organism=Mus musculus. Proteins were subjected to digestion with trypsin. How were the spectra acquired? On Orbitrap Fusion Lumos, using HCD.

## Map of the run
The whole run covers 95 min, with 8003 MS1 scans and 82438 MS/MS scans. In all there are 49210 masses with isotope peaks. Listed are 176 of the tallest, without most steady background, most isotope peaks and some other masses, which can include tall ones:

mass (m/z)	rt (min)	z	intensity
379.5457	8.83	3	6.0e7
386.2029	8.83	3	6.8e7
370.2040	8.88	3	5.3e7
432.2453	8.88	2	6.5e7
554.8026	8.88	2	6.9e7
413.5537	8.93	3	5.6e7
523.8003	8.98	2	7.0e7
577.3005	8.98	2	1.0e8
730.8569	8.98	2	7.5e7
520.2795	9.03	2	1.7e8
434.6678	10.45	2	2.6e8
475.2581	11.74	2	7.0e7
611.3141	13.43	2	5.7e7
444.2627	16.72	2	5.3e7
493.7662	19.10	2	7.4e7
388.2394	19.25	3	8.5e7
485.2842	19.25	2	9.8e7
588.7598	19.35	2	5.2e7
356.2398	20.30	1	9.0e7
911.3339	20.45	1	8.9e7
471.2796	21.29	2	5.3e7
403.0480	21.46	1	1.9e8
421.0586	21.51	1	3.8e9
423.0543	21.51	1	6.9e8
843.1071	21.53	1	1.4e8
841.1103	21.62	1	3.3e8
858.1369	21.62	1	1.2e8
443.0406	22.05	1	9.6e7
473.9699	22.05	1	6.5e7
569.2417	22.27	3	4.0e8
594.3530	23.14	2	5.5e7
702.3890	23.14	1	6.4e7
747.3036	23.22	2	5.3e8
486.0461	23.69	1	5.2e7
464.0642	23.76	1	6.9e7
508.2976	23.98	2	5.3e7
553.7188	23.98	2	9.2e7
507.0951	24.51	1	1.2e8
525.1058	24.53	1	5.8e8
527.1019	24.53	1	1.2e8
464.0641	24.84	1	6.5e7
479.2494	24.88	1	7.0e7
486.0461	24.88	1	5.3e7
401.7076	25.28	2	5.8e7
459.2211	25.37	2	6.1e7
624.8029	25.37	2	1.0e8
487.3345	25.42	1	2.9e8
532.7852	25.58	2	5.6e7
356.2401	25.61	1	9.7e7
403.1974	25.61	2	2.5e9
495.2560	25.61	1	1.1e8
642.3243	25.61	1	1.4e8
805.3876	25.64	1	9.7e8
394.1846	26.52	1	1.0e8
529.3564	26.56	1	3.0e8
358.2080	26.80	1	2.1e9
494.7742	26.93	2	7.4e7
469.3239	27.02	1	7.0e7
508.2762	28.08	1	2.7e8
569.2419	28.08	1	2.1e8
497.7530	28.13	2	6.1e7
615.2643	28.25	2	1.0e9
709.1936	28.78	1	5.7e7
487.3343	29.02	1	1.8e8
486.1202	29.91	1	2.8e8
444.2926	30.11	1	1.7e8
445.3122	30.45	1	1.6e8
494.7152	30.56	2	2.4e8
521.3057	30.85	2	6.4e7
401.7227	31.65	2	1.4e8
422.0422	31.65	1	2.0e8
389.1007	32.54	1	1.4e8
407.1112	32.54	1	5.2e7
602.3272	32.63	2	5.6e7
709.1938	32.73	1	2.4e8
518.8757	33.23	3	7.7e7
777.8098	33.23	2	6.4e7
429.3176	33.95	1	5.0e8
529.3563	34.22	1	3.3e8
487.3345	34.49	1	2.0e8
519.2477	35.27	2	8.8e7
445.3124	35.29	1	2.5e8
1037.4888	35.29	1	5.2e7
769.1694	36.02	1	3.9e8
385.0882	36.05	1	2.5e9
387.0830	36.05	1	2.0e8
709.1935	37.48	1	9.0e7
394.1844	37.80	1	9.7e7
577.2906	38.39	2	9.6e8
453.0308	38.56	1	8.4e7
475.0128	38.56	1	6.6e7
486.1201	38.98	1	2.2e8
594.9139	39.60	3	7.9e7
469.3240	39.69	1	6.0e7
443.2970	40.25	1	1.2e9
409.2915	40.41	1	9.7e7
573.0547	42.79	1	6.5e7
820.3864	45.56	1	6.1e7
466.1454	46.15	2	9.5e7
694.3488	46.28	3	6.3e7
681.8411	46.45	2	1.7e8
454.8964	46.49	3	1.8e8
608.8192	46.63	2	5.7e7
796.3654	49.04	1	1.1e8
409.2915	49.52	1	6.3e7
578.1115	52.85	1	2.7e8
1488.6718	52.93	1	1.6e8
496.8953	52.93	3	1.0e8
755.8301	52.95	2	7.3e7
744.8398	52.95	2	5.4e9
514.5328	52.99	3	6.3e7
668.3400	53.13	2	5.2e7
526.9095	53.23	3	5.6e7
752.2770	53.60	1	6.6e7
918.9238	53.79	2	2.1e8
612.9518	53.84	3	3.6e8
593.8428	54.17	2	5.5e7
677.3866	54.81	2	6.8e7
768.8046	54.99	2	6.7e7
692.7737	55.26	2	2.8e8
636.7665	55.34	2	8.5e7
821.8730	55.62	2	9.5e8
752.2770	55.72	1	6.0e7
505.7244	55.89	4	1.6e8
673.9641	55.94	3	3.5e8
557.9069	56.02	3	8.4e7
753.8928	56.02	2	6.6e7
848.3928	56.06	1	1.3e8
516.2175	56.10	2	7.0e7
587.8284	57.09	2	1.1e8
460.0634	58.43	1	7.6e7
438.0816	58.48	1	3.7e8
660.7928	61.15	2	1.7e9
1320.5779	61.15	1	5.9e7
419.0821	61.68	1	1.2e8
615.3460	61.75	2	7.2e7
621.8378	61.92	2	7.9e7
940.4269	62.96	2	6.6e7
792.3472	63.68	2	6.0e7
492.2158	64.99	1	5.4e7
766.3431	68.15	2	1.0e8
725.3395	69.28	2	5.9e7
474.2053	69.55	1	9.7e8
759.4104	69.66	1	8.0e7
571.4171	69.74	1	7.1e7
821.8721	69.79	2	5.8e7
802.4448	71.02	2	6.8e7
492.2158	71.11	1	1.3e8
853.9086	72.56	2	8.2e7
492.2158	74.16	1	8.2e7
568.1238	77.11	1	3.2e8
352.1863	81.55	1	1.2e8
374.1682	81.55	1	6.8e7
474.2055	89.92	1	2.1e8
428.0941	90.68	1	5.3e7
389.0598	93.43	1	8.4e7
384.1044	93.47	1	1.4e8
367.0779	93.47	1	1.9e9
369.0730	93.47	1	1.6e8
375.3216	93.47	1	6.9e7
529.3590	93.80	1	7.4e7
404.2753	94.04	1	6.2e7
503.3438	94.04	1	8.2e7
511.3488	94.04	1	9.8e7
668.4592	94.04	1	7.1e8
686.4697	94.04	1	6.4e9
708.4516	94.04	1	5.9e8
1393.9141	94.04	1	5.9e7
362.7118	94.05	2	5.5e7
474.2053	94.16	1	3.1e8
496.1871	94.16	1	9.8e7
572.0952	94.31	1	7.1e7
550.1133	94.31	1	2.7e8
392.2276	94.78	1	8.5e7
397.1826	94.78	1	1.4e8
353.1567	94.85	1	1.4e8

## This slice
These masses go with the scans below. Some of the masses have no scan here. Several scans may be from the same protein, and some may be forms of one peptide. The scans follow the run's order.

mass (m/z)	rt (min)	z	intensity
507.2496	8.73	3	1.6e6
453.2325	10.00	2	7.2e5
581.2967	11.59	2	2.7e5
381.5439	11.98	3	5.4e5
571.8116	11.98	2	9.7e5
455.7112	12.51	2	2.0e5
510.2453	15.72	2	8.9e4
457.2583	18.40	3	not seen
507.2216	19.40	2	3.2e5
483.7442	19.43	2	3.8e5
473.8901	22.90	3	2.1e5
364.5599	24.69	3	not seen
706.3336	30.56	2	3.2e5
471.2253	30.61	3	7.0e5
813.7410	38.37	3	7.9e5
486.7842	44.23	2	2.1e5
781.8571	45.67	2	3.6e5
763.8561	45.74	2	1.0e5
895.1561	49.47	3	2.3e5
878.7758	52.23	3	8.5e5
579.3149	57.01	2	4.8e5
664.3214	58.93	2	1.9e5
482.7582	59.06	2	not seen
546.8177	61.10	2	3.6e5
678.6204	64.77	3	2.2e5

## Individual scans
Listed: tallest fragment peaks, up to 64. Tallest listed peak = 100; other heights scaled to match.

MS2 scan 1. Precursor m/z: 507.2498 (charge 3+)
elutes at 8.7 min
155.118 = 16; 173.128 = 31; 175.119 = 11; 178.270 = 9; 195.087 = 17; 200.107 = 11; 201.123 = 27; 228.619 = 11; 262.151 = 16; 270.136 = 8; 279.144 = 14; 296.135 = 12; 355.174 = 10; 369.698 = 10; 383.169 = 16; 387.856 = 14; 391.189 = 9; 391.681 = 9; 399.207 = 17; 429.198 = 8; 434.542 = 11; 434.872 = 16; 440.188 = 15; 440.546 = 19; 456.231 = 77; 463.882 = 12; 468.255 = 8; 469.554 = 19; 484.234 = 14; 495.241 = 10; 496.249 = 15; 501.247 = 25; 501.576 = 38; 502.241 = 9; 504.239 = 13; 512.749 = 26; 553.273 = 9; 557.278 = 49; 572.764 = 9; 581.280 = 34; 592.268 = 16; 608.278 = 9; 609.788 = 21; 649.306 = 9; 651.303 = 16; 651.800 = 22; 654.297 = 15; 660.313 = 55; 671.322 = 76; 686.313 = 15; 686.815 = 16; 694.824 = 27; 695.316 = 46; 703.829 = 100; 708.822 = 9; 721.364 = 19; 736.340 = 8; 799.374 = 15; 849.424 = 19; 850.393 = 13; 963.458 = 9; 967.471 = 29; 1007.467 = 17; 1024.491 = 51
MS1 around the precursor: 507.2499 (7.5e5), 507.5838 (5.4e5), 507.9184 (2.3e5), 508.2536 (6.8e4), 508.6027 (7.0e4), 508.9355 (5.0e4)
Peptide call: LSTGHGPAQNTGHSR
Match probability: 0.99
Not ruled out: none in contention
Protein: Protamine-3 (Prm3, Q62100)
Explained peaks:
703.829 y14++
456.231 y4
671.322 y6
660.313 y13++
1024.491 y10
557.278 y5
695.316 y14-NH3++
501.576 prec-NH3+++
581.280 y11++
173.128 a2
967.471 y9
694.824 y14-H2O++
201.123 b2
512.749 y10++
501.247 prec-H2O+++
651.800 y13-NH3++
609.788 y12++
849.424 b9
721.364 b8
440.546 y13+++
469.554 y14+++
195.087 int. GH
399.207 y3
1007.467 y10-NH3
383.169 int. STGH
262.151 y2
651.303 y13-H2O++
496.249 b5
799.374 y7
654.297 y6-NH3
484.234 y9++
279.144 y5++
504.239 y10-NH3++
296.135 int. TGH
175.119 y1
228.619 y4++
200.107 y3++
553.273 b6
572.764 y11-NH3++
963.458 b10
391.189 y7-H2O++
391.681 y7-NH3++
468.255 a5
270.136 y5-H2O++

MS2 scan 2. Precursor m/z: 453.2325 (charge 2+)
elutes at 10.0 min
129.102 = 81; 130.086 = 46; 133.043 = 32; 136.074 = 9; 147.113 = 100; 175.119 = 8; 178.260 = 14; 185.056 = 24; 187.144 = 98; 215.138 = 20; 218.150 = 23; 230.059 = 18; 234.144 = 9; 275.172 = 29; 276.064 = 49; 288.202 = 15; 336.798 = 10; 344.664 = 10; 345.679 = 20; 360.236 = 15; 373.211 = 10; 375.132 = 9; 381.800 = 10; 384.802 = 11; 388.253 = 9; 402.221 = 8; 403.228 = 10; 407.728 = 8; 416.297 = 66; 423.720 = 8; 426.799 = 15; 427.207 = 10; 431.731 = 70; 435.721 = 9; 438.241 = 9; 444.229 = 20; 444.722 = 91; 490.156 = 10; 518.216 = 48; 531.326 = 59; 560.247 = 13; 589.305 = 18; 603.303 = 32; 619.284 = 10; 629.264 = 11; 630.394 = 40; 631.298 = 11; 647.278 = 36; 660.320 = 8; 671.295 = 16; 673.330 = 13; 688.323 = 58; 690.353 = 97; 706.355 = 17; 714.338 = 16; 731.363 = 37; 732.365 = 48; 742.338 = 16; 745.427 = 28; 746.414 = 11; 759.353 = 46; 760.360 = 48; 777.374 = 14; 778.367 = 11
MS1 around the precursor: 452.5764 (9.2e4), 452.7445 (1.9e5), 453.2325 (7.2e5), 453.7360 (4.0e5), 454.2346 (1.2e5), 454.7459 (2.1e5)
Peptide call: [+43.0058]-RTGC[+57.0215]IGAK
Match probability: 0.90
Not ruled out: none in contention
Protein: Large ribosomal subunit protein uL5 (Rpl11, Q9CXW4)
Explained peaks:
147.113 y1
444.722 prec-NH3++
129.102 y1-H2O
688.323 b6
518.216 b4
130.086 y1-NH3
759.353 b7
731.363 a7
603.303 a5
133.043 Imm-C(cam)
275.172 y3
218.150 y2
444.229 prec-H2O++
706.355 y7
671.295 b6-NH3
742.338 b7-NH3
631.298 b5
344.664 b6++
388.253 y4
660.320 a6

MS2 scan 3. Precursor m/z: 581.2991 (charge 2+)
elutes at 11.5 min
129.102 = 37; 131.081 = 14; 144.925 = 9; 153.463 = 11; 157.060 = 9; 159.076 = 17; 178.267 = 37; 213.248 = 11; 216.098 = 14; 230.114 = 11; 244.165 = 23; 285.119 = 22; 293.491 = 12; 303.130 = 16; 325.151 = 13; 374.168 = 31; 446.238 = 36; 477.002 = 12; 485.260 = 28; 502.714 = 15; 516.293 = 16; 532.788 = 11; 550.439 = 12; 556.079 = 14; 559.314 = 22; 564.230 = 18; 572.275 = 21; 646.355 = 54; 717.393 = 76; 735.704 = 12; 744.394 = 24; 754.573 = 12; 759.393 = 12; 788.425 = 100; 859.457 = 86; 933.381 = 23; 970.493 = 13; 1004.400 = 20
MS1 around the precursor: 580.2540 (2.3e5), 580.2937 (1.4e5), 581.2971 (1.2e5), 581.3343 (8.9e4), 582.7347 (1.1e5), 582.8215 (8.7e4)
Peptide call: SSQAAASLGGGQK
Match probability: 0.90
Not ruled out: none in contention
Protein: CDIP transferase, opposite strand (Cdiptos, A0A1D5RM53)
Explained peaks:
788.425 y9
859.457 y10
717.393 y8
646.355 y7
129.102 y1-H2O
446.238 y5
374.168 b4
485.260 y11-H2O++
285.119 b3-H2O
559.314 y6
159.076 int. AS
303.130 b3
216.098 int. SQ
131.081 int. AS-CO
970.493 y11-NH3
230.114 int. AAS
157.060 b2-H2O

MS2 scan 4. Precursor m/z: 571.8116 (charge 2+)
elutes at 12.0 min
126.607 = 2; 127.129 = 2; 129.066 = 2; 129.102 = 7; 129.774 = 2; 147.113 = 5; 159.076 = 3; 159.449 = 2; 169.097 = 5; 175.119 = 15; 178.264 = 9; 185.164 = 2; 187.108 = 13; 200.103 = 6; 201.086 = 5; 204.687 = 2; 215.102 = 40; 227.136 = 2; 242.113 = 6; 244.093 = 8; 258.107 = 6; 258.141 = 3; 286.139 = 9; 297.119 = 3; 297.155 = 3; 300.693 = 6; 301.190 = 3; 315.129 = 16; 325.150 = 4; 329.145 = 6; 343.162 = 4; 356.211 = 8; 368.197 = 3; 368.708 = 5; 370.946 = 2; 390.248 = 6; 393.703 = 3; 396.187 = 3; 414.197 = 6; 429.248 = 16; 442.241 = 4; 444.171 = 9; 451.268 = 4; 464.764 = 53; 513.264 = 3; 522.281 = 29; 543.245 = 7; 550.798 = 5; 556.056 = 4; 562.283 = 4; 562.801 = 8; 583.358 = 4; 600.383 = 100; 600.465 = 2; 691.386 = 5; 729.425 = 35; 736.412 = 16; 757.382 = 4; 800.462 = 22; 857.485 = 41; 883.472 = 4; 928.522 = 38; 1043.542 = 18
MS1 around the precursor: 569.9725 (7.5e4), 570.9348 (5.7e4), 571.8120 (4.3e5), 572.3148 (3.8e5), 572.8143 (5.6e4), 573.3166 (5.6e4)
Peptide call: VDAGAEPISKR
Match probability: 0.99
Not ruled out: none in contention
Protein: tRNA methyltransferase 10 homolog A (Trmt10a, Q8C1Z8)
Explained peaks:
600.383 y5
464.764 y9++
857.485 y8
215.102 b2
928.522 y9
729.425 y6
522.281 y10++
800.462 y7
1043.542 y10
429.248 y8++
315.129 int. DAGA
175.119 y1
187.108 a2
286.139 b3
562.801 prec-H2O++
356.211 y6-H2O++
244.093 int. DAG
543.245 b6
390.248 y3
329.145 int. AGAE
200.103 int. AGA
300.693 y5++
414.197 b5
258.107 int. GAE
201.086 int. AE
325.150 b4-H2O
343.162 b4
583.358 y5-NH3
396.187 b5-H2O
258.141 a3
129.066 int. AG

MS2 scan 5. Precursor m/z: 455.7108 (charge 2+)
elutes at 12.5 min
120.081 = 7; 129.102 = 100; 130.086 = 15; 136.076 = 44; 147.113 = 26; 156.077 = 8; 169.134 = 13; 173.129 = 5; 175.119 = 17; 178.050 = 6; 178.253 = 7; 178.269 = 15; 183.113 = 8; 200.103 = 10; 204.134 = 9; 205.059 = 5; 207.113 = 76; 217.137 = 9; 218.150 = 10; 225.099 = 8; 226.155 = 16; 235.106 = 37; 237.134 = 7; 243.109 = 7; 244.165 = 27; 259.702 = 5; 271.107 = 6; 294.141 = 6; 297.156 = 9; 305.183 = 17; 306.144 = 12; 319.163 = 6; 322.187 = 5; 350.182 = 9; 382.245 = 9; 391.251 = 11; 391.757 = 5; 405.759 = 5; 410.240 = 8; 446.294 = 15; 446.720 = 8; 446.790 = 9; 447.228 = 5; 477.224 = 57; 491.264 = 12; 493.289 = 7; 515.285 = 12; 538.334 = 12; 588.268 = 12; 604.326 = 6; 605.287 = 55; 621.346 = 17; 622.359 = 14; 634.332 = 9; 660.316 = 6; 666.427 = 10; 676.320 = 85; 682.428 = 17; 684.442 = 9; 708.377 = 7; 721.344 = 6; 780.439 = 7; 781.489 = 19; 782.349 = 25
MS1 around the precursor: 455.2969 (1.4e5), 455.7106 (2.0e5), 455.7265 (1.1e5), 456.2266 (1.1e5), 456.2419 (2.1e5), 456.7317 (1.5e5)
Peptide call: AYAQGMNR
Match probability: 0.90
Not ruled out: none in contention
Protein: a variant or close relative of Citrate synthase, mitochondrial (Cs, Q9CZU6)
Explained peaks:
676.320 y6
207.113 a2
477.224 y4
605.287 y5
136.076 Imm-Y
235.106 b2
175.119 y1
306.144 b3

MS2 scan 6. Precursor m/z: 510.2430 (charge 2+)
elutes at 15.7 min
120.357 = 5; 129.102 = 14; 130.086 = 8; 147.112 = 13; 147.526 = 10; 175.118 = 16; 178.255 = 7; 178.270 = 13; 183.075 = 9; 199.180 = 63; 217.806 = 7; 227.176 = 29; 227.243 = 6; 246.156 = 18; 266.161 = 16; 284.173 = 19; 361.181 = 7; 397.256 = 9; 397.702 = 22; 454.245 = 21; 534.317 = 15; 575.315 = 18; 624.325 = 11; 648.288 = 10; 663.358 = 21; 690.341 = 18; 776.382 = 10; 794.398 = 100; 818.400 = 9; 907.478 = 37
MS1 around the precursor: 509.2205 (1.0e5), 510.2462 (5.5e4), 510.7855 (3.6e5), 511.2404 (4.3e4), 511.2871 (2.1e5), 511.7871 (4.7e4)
Peptide call: EAQDTLDAR at M+1
Match probability: 0.99
Not ruled out: none in contention
Protein: Peroxisomal ATPase PEX1 (Pex1, Q5BL07)
Explained peaks:
690.341 y6
246.156 y2
575.315 y5
175.118 y1
818.400 y7
183.075 b2-H2O
361.181 y3

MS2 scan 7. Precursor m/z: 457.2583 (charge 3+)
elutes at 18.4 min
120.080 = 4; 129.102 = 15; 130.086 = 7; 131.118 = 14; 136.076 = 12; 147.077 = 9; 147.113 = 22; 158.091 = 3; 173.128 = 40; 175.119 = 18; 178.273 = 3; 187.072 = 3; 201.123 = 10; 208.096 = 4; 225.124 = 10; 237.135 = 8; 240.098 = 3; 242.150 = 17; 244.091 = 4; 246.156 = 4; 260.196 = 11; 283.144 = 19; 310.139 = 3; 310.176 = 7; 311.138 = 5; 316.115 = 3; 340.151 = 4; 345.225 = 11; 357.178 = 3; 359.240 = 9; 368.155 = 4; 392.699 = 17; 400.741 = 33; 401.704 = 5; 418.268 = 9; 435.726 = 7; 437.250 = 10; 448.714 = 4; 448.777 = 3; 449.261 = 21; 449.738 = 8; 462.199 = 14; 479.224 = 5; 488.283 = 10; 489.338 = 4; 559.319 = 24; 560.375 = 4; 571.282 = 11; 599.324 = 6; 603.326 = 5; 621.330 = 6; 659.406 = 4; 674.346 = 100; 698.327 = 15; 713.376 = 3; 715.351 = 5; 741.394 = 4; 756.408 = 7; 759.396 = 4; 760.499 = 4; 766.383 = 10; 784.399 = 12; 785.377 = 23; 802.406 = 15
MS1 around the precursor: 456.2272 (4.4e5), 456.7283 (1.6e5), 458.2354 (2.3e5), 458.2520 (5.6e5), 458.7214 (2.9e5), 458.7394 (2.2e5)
Peptide call: VHNC[+57.0215]VSLATLKK
Match probability: 0.90
Not ruled out: none in contention
Protein: Histone H1.9 (H1-9, Q9QYL0)
Explained peaks:
147.113 y1
129.102 y1-H2O
237.135 b2
130.086 y1-NH3
603.326 b11-H2O++
560.375 y5
340.151 b6-H2O++
760.499 y7
489.338 y4

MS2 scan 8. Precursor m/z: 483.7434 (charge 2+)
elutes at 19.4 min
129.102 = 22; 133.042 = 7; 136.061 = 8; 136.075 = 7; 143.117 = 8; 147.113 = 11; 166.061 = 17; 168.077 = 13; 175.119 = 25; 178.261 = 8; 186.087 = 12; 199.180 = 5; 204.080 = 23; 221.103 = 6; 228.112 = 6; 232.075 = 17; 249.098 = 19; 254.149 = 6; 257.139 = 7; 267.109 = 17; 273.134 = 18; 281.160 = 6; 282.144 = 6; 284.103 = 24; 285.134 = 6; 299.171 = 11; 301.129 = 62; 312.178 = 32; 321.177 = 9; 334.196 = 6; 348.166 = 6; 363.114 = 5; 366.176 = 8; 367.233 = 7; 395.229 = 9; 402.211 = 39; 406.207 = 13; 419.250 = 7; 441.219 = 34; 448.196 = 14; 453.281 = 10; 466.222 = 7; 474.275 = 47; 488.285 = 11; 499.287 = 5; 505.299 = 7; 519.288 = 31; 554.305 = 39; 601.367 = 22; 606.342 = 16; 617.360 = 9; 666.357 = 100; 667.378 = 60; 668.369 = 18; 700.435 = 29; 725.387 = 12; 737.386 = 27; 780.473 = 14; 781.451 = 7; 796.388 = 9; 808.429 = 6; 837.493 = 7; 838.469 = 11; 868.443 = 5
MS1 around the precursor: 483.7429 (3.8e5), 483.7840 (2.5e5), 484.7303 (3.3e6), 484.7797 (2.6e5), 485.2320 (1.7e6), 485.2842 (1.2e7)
Peptide call: YHFIGSSR
Match probability: 0.99
Not ruled out: none in contention
Protein: RNA binding motif 31, Y-linked (Rbm31y, Q9D3U4)
Explained peaks:
666.357 y6
301.129 b2
402.211 y7++
519.288 y5
175.119 y1
273.134 a2
448.196 b3
406.207 y4
136.075 Imm-Y
Further peaks fit a co-eluting peptide: C[+57.0215]AMTALSSK/2 at m/z 484.73, with y1 147.113, b2 232.075, y3 321.177, b3 363.114, y5 505.299, y6 606.342, y7 737.386

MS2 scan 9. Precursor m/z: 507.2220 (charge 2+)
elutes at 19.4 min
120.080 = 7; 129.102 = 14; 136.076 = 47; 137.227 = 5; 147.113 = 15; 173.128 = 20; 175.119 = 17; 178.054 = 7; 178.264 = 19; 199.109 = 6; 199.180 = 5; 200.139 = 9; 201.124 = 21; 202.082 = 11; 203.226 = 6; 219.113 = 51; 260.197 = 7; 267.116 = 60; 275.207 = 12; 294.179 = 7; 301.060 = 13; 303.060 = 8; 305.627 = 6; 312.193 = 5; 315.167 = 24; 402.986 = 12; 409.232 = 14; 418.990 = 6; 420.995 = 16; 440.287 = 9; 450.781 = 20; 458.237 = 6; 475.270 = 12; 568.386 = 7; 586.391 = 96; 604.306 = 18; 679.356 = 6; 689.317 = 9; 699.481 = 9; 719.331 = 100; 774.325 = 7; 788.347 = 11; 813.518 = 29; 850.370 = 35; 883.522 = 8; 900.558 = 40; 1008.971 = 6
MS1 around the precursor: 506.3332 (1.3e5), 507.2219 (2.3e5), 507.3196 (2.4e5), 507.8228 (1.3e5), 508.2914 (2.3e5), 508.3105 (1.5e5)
Peptide call: YMDENSVR
Match probability: 0.99
Not ruled out: none in contention
Protein: RNA binding motif 31, Y-linked (Rbm31y, Q9D3U4)
Explained peaks:
719.331 y6
267.116 a2
136.076 Imm-Y
850.370 y7
604.306 y5
175.119 y1
458.237 y4-NH3
Further peaks fit a co-eluting peptide: ISNIPTIKK/2 at m/z 507.32, with y1 147.113, b2 201.124, y2 275.207, b3 315.167, y5 586.391, y6 699.481, y7 813.518

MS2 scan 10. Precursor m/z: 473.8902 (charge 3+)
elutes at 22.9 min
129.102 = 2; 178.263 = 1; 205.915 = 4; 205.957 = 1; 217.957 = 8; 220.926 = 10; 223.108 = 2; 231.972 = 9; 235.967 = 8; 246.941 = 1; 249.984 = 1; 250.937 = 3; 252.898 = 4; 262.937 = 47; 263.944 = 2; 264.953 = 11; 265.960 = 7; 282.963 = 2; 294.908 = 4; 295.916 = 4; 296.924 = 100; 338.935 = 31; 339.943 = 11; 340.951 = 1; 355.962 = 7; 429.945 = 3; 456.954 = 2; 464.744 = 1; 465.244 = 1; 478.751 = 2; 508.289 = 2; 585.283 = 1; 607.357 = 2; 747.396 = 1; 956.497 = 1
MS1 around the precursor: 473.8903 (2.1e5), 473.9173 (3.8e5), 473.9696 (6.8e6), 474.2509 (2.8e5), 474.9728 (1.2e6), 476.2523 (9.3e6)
Peptide call: SYC[+57.0215]YVSKEEVR
Match probability: 0.60
Not ruled out: none in contention
Protein: Isopentenyl-diphosphate Delta-isomerase 1 (Idi1, P58044), if the peptide is right
Explained peaks:
223.108 a2
585.283 y9++
747.396 y6

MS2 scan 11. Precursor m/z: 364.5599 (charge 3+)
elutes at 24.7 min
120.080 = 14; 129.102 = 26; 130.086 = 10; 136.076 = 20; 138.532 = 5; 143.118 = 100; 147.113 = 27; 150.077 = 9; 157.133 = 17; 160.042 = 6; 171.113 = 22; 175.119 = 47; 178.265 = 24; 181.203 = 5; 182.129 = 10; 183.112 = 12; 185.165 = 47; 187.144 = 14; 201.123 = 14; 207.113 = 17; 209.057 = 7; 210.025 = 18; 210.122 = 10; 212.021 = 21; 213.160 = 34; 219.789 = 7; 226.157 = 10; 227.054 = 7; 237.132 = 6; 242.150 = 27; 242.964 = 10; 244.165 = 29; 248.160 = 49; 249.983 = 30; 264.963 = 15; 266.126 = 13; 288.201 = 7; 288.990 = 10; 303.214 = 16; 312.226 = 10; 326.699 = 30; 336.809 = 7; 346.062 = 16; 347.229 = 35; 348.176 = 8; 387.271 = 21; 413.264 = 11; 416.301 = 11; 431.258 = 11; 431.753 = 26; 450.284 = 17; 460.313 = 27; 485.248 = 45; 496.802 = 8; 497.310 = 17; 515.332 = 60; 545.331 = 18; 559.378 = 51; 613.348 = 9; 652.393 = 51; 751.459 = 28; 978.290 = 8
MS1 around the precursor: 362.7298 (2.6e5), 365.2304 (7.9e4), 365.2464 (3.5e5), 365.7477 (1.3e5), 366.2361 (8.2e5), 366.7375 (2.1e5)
Peptide call: VLQVHQVLR
Match probability: 0.99
Not ruled out: none in contention
Protein: Ubiquitin-associated domain-containing protein 2 (Ubac2, Q8R1K1)
Explained peaks:
515.332 y4
652.393 y5
185.165 a2
175.119 y1
213.160 b2
326.699 y5++
751.459 y6
431.753 y7-NH3++
387.271 y3
450.284 b8-H2O++
496.802 y8++
288.201 y2

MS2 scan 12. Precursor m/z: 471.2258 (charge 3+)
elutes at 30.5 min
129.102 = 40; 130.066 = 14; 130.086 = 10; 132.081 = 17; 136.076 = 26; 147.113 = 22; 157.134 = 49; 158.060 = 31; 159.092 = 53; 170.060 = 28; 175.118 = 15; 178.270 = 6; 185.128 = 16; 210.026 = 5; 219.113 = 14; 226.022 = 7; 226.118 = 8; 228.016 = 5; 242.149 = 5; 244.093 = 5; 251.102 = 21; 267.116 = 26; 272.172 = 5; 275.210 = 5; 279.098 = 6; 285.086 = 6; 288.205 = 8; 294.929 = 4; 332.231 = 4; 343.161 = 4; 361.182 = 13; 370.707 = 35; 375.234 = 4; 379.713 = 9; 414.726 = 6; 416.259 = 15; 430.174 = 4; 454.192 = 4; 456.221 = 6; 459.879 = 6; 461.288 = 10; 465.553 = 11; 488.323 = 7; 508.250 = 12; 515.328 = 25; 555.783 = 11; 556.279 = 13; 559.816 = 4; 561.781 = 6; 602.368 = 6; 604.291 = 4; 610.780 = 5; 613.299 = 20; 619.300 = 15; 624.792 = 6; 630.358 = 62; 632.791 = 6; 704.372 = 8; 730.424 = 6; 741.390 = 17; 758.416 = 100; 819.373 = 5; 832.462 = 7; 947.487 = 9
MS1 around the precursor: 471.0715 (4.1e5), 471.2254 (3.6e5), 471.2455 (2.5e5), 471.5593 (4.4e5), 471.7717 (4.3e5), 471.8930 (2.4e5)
Peptide call: WDYDKNEWKK
Match probability: 0.99
Not ruled out: none in contention
Protein: Cytochrome c oxidase subunit 4 isoform 1, mitochondrial (Cox4i1, P19783)
Explained peaks:
159.092 Imm-W
129.102 y1-H2O
136.076 Imm-Y
147.113 y1
613.299 y9++
555.783 y8++
465.553 prec-NH3+++
130.086 y1-NH3
461.288 y3
947.487 y7
704.372 y5
832.462 y6
275.210 y2
430.174 int. NEW
604.291 y9-H2O++
Further peaks fit a co-eluting peptide: ALQDVQIR/2 at m/z 471.77, with y1 175.118, b2 185.128, y2 288.205, y3 416.259, y4 515.328, y5 630.358, y6 758.416

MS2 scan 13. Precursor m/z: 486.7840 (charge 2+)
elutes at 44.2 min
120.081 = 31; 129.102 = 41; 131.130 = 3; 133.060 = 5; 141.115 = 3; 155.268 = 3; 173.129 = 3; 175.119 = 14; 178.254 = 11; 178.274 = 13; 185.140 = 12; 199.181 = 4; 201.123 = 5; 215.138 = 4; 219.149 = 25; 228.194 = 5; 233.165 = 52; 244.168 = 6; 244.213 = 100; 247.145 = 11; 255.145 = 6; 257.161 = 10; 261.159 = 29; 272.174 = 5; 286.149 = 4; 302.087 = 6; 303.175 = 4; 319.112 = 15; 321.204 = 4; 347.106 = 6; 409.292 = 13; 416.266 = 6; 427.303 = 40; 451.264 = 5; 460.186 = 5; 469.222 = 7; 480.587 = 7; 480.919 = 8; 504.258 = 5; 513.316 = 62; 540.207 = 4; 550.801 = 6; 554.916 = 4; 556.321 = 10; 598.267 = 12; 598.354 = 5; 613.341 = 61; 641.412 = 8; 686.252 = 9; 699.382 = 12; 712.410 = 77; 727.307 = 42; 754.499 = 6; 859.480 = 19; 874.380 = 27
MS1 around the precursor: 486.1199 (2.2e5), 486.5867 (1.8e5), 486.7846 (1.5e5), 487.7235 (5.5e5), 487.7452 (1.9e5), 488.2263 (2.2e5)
Peptide call: IFVGGLNPR
Match probability: 0.99
Not ruled out: none in contention
Protein: RNA binding motif 31, Y-linked (Rbm31y, Q9D3U4)
Explained peaks:
712.410 y7
613.341 y6
233.165 a2
120.081 Imm-F
261.159 b2
859.480 y8
175.119 y1
556.321 y5
255.145 y2-NH3
272.174 y2

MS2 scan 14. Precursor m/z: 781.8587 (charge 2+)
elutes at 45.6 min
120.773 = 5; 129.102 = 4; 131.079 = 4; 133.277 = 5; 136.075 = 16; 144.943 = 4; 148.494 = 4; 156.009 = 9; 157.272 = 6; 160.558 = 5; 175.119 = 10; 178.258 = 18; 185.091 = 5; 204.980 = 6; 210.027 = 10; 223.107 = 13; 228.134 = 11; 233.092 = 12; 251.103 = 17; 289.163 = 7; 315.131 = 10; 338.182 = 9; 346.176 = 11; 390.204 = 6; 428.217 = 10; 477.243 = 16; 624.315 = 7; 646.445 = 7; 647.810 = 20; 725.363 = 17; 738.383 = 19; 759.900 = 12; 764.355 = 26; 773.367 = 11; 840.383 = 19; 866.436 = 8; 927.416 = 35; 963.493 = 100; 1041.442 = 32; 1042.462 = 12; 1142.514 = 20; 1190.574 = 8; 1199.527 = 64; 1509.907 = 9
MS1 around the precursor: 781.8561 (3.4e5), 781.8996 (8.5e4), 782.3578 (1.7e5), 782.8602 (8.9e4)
Peptide call: YSLGTNSDTFSTNR
Match probability: 0.99
Not ruled out: none in contention
Protein: a variant or close relative of RNA binding motif 31, Y-linked (Rbm31y, Q9D3U4)
Explained peaks:
1199.527 y11
927.416 y8
1041.442 y9
647.810 y12-H2O++
1142.514 y10
840.383 y7
251.103 b2
725.363 y6
136.075 Imm-Y
477.243 y4
223.107 a2
233.092 b2-H2O
346.176 b3-H2O
175.119 y1
624.315 y5
289.163 y2
390.204 y3

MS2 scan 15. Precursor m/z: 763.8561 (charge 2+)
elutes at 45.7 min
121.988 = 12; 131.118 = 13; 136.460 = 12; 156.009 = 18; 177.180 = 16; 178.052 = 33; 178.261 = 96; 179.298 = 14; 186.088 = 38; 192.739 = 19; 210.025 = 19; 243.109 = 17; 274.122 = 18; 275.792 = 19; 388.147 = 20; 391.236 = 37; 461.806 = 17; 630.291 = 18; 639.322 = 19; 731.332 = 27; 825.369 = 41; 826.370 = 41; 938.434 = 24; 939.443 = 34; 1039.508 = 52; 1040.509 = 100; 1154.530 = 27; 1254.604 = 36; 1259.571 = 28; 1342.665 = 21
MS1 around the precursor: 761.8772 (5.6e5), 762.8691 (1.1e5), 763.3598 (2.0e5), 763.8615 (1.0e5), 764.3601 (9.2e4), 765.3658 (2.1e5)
Peptide call: ANSDVTLTNAC[+57.0215]GFR at M+1
Match probability: 0.90
Not ruled out: none in contention
Protein: RNA binding motif 31, Y-linked (Rbm31y, Q9D3U4)
Explained peaks:
1040.509 y9 isotope
1039.508 y9
826.370 y7 isotope
825.369 y7
186.088 b2
388.147 b4

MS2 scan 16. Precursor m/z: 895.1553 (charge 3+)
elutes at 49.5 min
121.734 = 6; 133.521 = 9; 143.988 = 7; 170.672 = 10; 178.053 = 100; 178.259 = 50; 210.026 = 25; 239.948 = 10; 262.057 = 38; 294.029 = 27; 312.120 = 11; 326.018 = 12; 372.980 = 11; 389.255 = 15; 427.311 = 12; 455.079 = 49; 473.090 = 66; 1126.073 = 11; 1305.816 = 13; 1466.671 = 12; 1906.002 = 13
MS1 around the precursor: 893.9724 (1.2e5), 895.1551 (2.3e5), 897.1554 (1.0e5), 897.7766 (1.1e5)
Peptide call: unidentified

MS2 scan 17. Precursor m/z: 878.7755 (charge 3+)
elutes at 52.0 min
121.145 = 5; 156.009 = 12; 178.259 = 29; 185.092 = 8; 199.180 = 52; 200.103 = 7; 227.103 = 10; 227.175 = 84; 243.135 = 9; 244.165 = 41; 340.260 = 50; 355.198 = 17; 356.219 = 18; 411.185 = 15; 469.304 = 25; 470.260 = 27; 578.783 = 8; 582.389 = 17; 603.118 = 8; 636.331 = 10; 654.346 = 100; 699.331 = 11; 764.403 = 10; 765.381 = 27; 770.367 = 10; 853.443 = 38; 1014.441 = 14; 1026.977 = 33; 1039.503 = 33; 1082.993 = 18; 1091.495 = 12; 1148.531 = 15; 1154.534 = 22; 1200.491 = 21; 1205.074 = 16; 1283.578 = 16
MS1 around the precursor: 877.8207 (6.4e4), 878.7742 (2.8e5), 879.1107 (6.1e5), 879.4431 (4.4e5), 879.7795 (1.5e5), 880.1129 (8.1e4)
Peptide call: LLLLEPEKQESAEDGEAQPSPEPK
Match probability: 0.90
Not ruled out: none in contention
Protein: Protamine-3 (Prm3, Q62100)
Explained peaks:
654.346 y6
227.175 b2
199.180 a2
340.260 b3
244.165 y2
853.443 y8
1026.977 y19++
1039.503 y10
765.381 y7-NH3
470.260 y4
469.304 int. LLLE
1154.534 y11
356.219 int. LLE
582.389 b5
355.198 y3-H2O
1283.578 y12
411.185 int. PSPE
1091.495 y20++
699.331 int. PEKQES
227.103 int. EP
764.403 y7-H2O
636.331 y6-H2O
243.135 int. LE
185.092 int. PS
200.103 int. AQ

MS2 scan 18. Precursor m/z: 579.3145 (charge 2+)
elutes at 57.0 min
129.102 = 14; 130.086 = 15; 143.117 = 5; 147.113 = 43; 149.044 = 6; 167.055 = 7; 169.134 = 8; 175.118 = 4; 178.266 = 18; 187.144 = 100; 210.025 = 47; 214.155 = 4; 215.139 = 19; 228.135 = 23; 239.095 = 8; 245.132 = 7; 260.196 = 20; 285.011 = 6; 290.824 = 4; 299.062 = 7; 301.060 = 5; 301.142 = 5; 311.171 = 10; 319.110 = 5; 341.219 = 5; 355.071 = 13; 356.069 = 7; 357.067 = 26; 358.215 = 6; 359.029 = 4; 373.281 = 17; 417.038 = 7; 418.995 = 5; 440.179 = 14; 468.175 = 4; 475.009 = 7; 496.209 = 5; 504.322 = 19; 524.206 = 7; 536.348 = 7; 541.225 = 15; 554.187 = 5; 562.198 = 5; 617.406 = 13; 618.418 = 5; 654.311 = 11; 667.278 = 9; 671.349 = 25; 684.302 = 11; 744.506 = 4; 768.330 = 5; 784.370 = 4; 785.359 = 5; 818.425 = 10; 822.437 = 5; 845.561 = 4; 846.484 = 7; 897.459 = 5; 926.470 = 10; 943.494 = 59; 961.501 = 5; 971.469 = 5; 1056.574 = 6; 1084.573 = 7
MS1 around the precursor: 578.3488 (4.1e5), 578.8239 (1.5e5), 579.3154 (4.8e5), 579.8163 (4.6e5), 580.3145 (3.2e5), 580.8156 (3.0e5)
Peptide call: TLD[-18.0106]NDIMLIK
Match probability: 0.75
Not ruled out: TLDND[-18.0106]IMLIK 0.10
The fragments leave the site open.
Protein: Trypsin (P00761, Sus scrofa), a common contaminant
Explained peaks (first sequence):
187.144 a2
943.494 y8
147.113 y1
260.196 y2
215.139 b2
504.322 y4
373.281 y3
130.086 y1-NH3
541.225 b5
440.179 int. LD[-18.0106]ND
129.102 y1-H2O
617.406 y5
654.311 b6
926.470 y8-NH3
846.484 y7
245.132 int. IM
358.215 int. IML
1056.574 y9
768.330 b7-NH3

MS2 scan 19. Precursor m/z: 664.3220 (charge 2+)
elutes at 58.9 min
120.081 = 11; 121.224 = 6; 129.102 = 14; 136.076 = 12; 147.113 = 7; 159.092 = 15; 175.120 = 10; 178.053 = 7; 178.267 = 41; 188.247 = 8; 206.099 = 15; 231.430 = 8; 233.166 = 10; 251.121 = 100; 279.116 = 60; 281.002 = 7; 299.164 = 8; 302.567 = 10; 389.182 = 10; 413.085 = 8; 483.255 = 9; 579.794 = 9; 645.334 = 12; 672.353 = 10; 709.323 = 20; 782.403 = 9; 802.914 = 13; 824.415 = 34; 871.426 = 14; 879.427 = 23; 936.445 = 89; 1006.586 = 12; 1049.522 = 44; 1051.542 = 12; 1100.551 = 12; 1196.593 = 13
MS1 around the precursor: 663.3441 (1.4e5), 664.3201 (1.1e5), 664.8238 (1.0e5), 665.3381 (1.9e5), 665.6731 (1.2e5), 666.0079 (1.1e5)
Peptide call: MFIGGLSQEMSK
Match probability: 0.99
Not ruled out: none in contention
Protein: RNA binding motif 31, Y-linked (Rbm31y, Q9D3U4)
Explained peaks:
251.121 a2
936.445 y9
279.116 b2
1049.522 y10
879.427 y8
709.323 y6
129.102 y1-H2O
1196.593 y11
120.081 Imm-F
147.113 y1

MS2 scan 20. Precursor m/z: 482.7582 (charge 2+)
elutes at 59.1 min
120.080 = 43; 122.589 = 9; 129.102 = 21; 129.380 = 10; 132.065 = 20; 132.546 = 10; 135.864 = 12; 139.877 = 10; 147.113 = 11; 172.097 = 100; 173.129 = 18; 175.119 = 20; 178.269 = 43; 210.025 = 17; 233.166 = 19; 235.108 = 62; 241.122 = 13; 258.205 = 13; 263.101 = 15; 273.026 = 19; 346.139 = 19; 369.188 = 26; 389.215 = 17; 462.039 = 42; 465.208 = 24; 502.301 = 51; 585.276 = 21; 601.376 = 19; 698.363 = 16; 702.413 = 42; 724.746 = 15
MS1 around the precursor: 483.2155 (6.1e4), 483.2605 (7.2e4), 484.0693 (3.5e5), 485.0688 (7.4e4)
Peptide call: DFTVLVDR
Match probability: 0.90
Not ruled out: none in contention
Protein: Peroxisomal ATPase PEX1 (Pex1, Q5BL07)
Explained peaks:
235.108 a2
502.301 y4
120.080 Imm-F
702.413 y6
175.119 y1
346.139 b3-H2O
601.376 y5
389.215 y3
263.101 b2

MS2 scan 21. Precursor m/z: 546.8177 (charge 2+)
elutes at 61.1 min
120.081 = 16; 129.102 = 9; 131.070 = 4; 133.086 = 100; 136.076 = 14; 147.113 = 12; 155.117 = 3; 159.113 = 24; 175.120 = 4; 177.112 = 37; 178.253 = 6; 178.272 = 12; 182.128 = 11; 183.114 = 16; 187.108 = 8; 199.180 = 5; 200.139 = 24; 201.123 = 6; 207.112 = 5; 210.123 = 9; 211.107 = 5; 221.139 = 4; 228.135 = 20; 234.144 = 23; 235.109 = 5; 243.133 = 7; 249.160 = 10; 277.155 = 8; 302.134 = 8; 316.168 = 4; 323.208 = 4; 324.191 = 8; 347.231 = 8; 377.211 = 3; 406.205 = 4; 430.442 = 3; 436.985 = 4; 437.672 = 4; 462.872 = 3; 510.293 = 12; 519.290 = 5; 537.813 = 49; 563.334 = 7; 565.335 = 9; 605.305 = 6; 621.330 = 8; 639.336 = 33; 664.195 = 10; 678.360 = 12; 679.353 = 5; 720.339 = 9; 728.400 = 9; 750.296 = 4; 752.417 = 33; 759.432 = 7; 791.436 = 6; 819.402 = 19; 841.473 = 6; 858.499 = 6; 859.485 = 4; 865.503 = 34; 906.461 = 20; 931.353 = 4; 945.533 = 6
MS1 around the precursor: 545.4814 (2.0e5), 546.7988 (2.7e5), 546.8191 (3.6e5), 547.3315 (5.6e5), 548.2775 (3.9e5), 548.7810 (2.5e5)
Peptide call: QVLLEYLSK
Match probability: 0.99
Not ruled out: none in contention
Protein: RNA binding motif 31, Y-linked (Rbm31y, Q9D3U4)
Explained peaks:
537.813 prec-H2O++
865.503 y7
752.417 y6
639.336 y5
200.139 a2
234.144 y2
228.135 b2
183.114 int. LS-H2O
136.076 Imm-Y
510.293 y4
147.113 y1
249.160 int. YL-CO
210.123 b2-H2O
728.400 b6-H2O
565.335 b5-H2O
129.102 y1-H2O
277.155 int. YL
347.231 y3
324.191 b3-NH3
621.330 y5-H2O
243.133 int. LE
841.473 b7-H2O
201.123 int. LS
211.107 b2-NH3
323.208 b3-H2O
859.485 b7

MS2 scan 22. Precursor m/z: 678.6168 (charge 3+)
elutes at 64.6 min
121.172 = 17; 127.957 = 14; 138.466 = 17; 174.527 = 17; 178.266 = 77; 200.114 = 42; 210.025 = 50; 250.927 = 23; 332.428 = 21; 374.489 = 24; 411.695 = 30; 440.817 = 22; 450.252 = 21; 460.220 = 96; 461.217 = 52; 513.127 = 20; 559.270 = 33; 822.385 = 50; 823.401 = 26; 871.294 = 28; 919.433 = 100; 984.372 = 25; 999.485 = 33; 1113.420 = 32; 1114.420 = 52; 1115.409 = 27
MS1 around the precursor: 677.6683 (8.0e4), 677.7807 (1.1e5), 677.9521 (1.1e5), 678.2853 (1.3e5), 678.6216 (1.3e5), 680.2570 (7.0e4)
Peptide call: VKKMSDDDEDDEEEYGK at M+2
Match probability: 0.35
Not ruled out: none in contention
Protein: Transcription elongation factor SPT6 (Supt6h, Q62383), if the peptide is right
Explained peaks:
919.433 b8
460.220 b8++
1114.420 y9 isotope
1113.420 y9
984.372 y8

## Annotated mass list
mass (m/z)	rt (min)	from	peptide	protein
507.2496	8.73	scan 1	LSTGHGPAQNTGHSR	Prm3
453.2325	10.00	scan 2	[+43.0058]-RTGC[+57.0215]IGAK	Rpl11
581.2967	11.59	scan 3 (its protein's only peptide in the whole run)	SSQAAASLGGGQK	Cdiptos (rests on one peptide)
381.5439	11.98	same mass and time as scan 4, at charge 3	VDAGAEPISKR	Trmt10a
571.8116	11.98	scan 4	VDAGAEPISKR	Trmt10a
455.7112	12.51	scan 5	AYAQGMNR	a variant or close relative of Cs
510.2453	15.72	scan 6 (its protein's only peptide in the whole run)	EAQDTLDAR at M+1	Pex1 (rests on one peptide)
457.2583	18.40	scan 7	VHNC[+57.0215]VSLATLKK	H1-9
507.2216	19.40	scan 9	YMDENSVR	Rbm31y
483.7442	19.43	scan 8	YHFIGSSR	Rbm31y
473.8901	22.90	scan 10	SYC[+57.0215]YVSKEEVR (uncertain)	Idi1, if the peptide is right
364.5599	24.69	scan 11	VLQVHQVLR	Ubac2
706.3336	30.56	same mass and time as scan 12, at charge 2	WDYDKNEWKK	Cox4i1
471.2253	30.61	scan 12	WDYDKNEWKK	Cox4i1
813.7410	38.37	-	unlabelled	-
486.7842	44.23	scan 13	IFVGGLNPR	Rbm31y
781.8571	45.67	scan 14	YSLGTNSDTFSTNR	a variant or close relative of Rbm31y
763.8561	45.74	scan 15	ANSDVTLTNAC[+57.0215]GFR at M+1	Rbm31y
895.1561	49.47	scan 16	unlabelled	-
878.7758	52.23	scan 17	LLLLEPEKQESAEDGEAQPSPEPK	Prm3
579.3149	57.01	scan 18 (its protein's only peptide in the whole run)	TLD[-18.0106]NDIMLIK (site uncertain)	Trypsin (P00761) of Sus scrofa, a contaminant (rests on one peptide)
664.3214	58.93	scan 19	MFIGGLSQEMSK	Rbm31y
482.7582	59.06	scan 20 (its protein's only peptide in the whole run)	DFTVLVDR	Pex1 (rests on one peptide)
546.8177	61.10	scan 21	QVLLEYLSK	Rbm31y
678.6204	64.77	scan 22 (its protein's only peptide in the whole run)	VKKMSDDDEDDEEEYGK at M+2 (only a guess)	Supt6h, if the peptide is right (rests on one peptide)

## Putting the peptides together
- Scans 1 and 17: 2 peptides of Protamine-3 (Prm3, Q62100). These scans cover residues 8-22 and 74-97 of its 101 residues.
- Scans 6 and 20: 2 peptides of Peroxisomal ATPase PEX1 (Pex1, Q5BL07). These scans cover residues 616-624 and 784-791 of its 1284 residues.
- Scans 8, 9, 13, 14, 15, 19 and 21: 7 peptides of RNA binding motif 31, Y-linked (Rbm31y, Q9D3U4) or of its close relatives.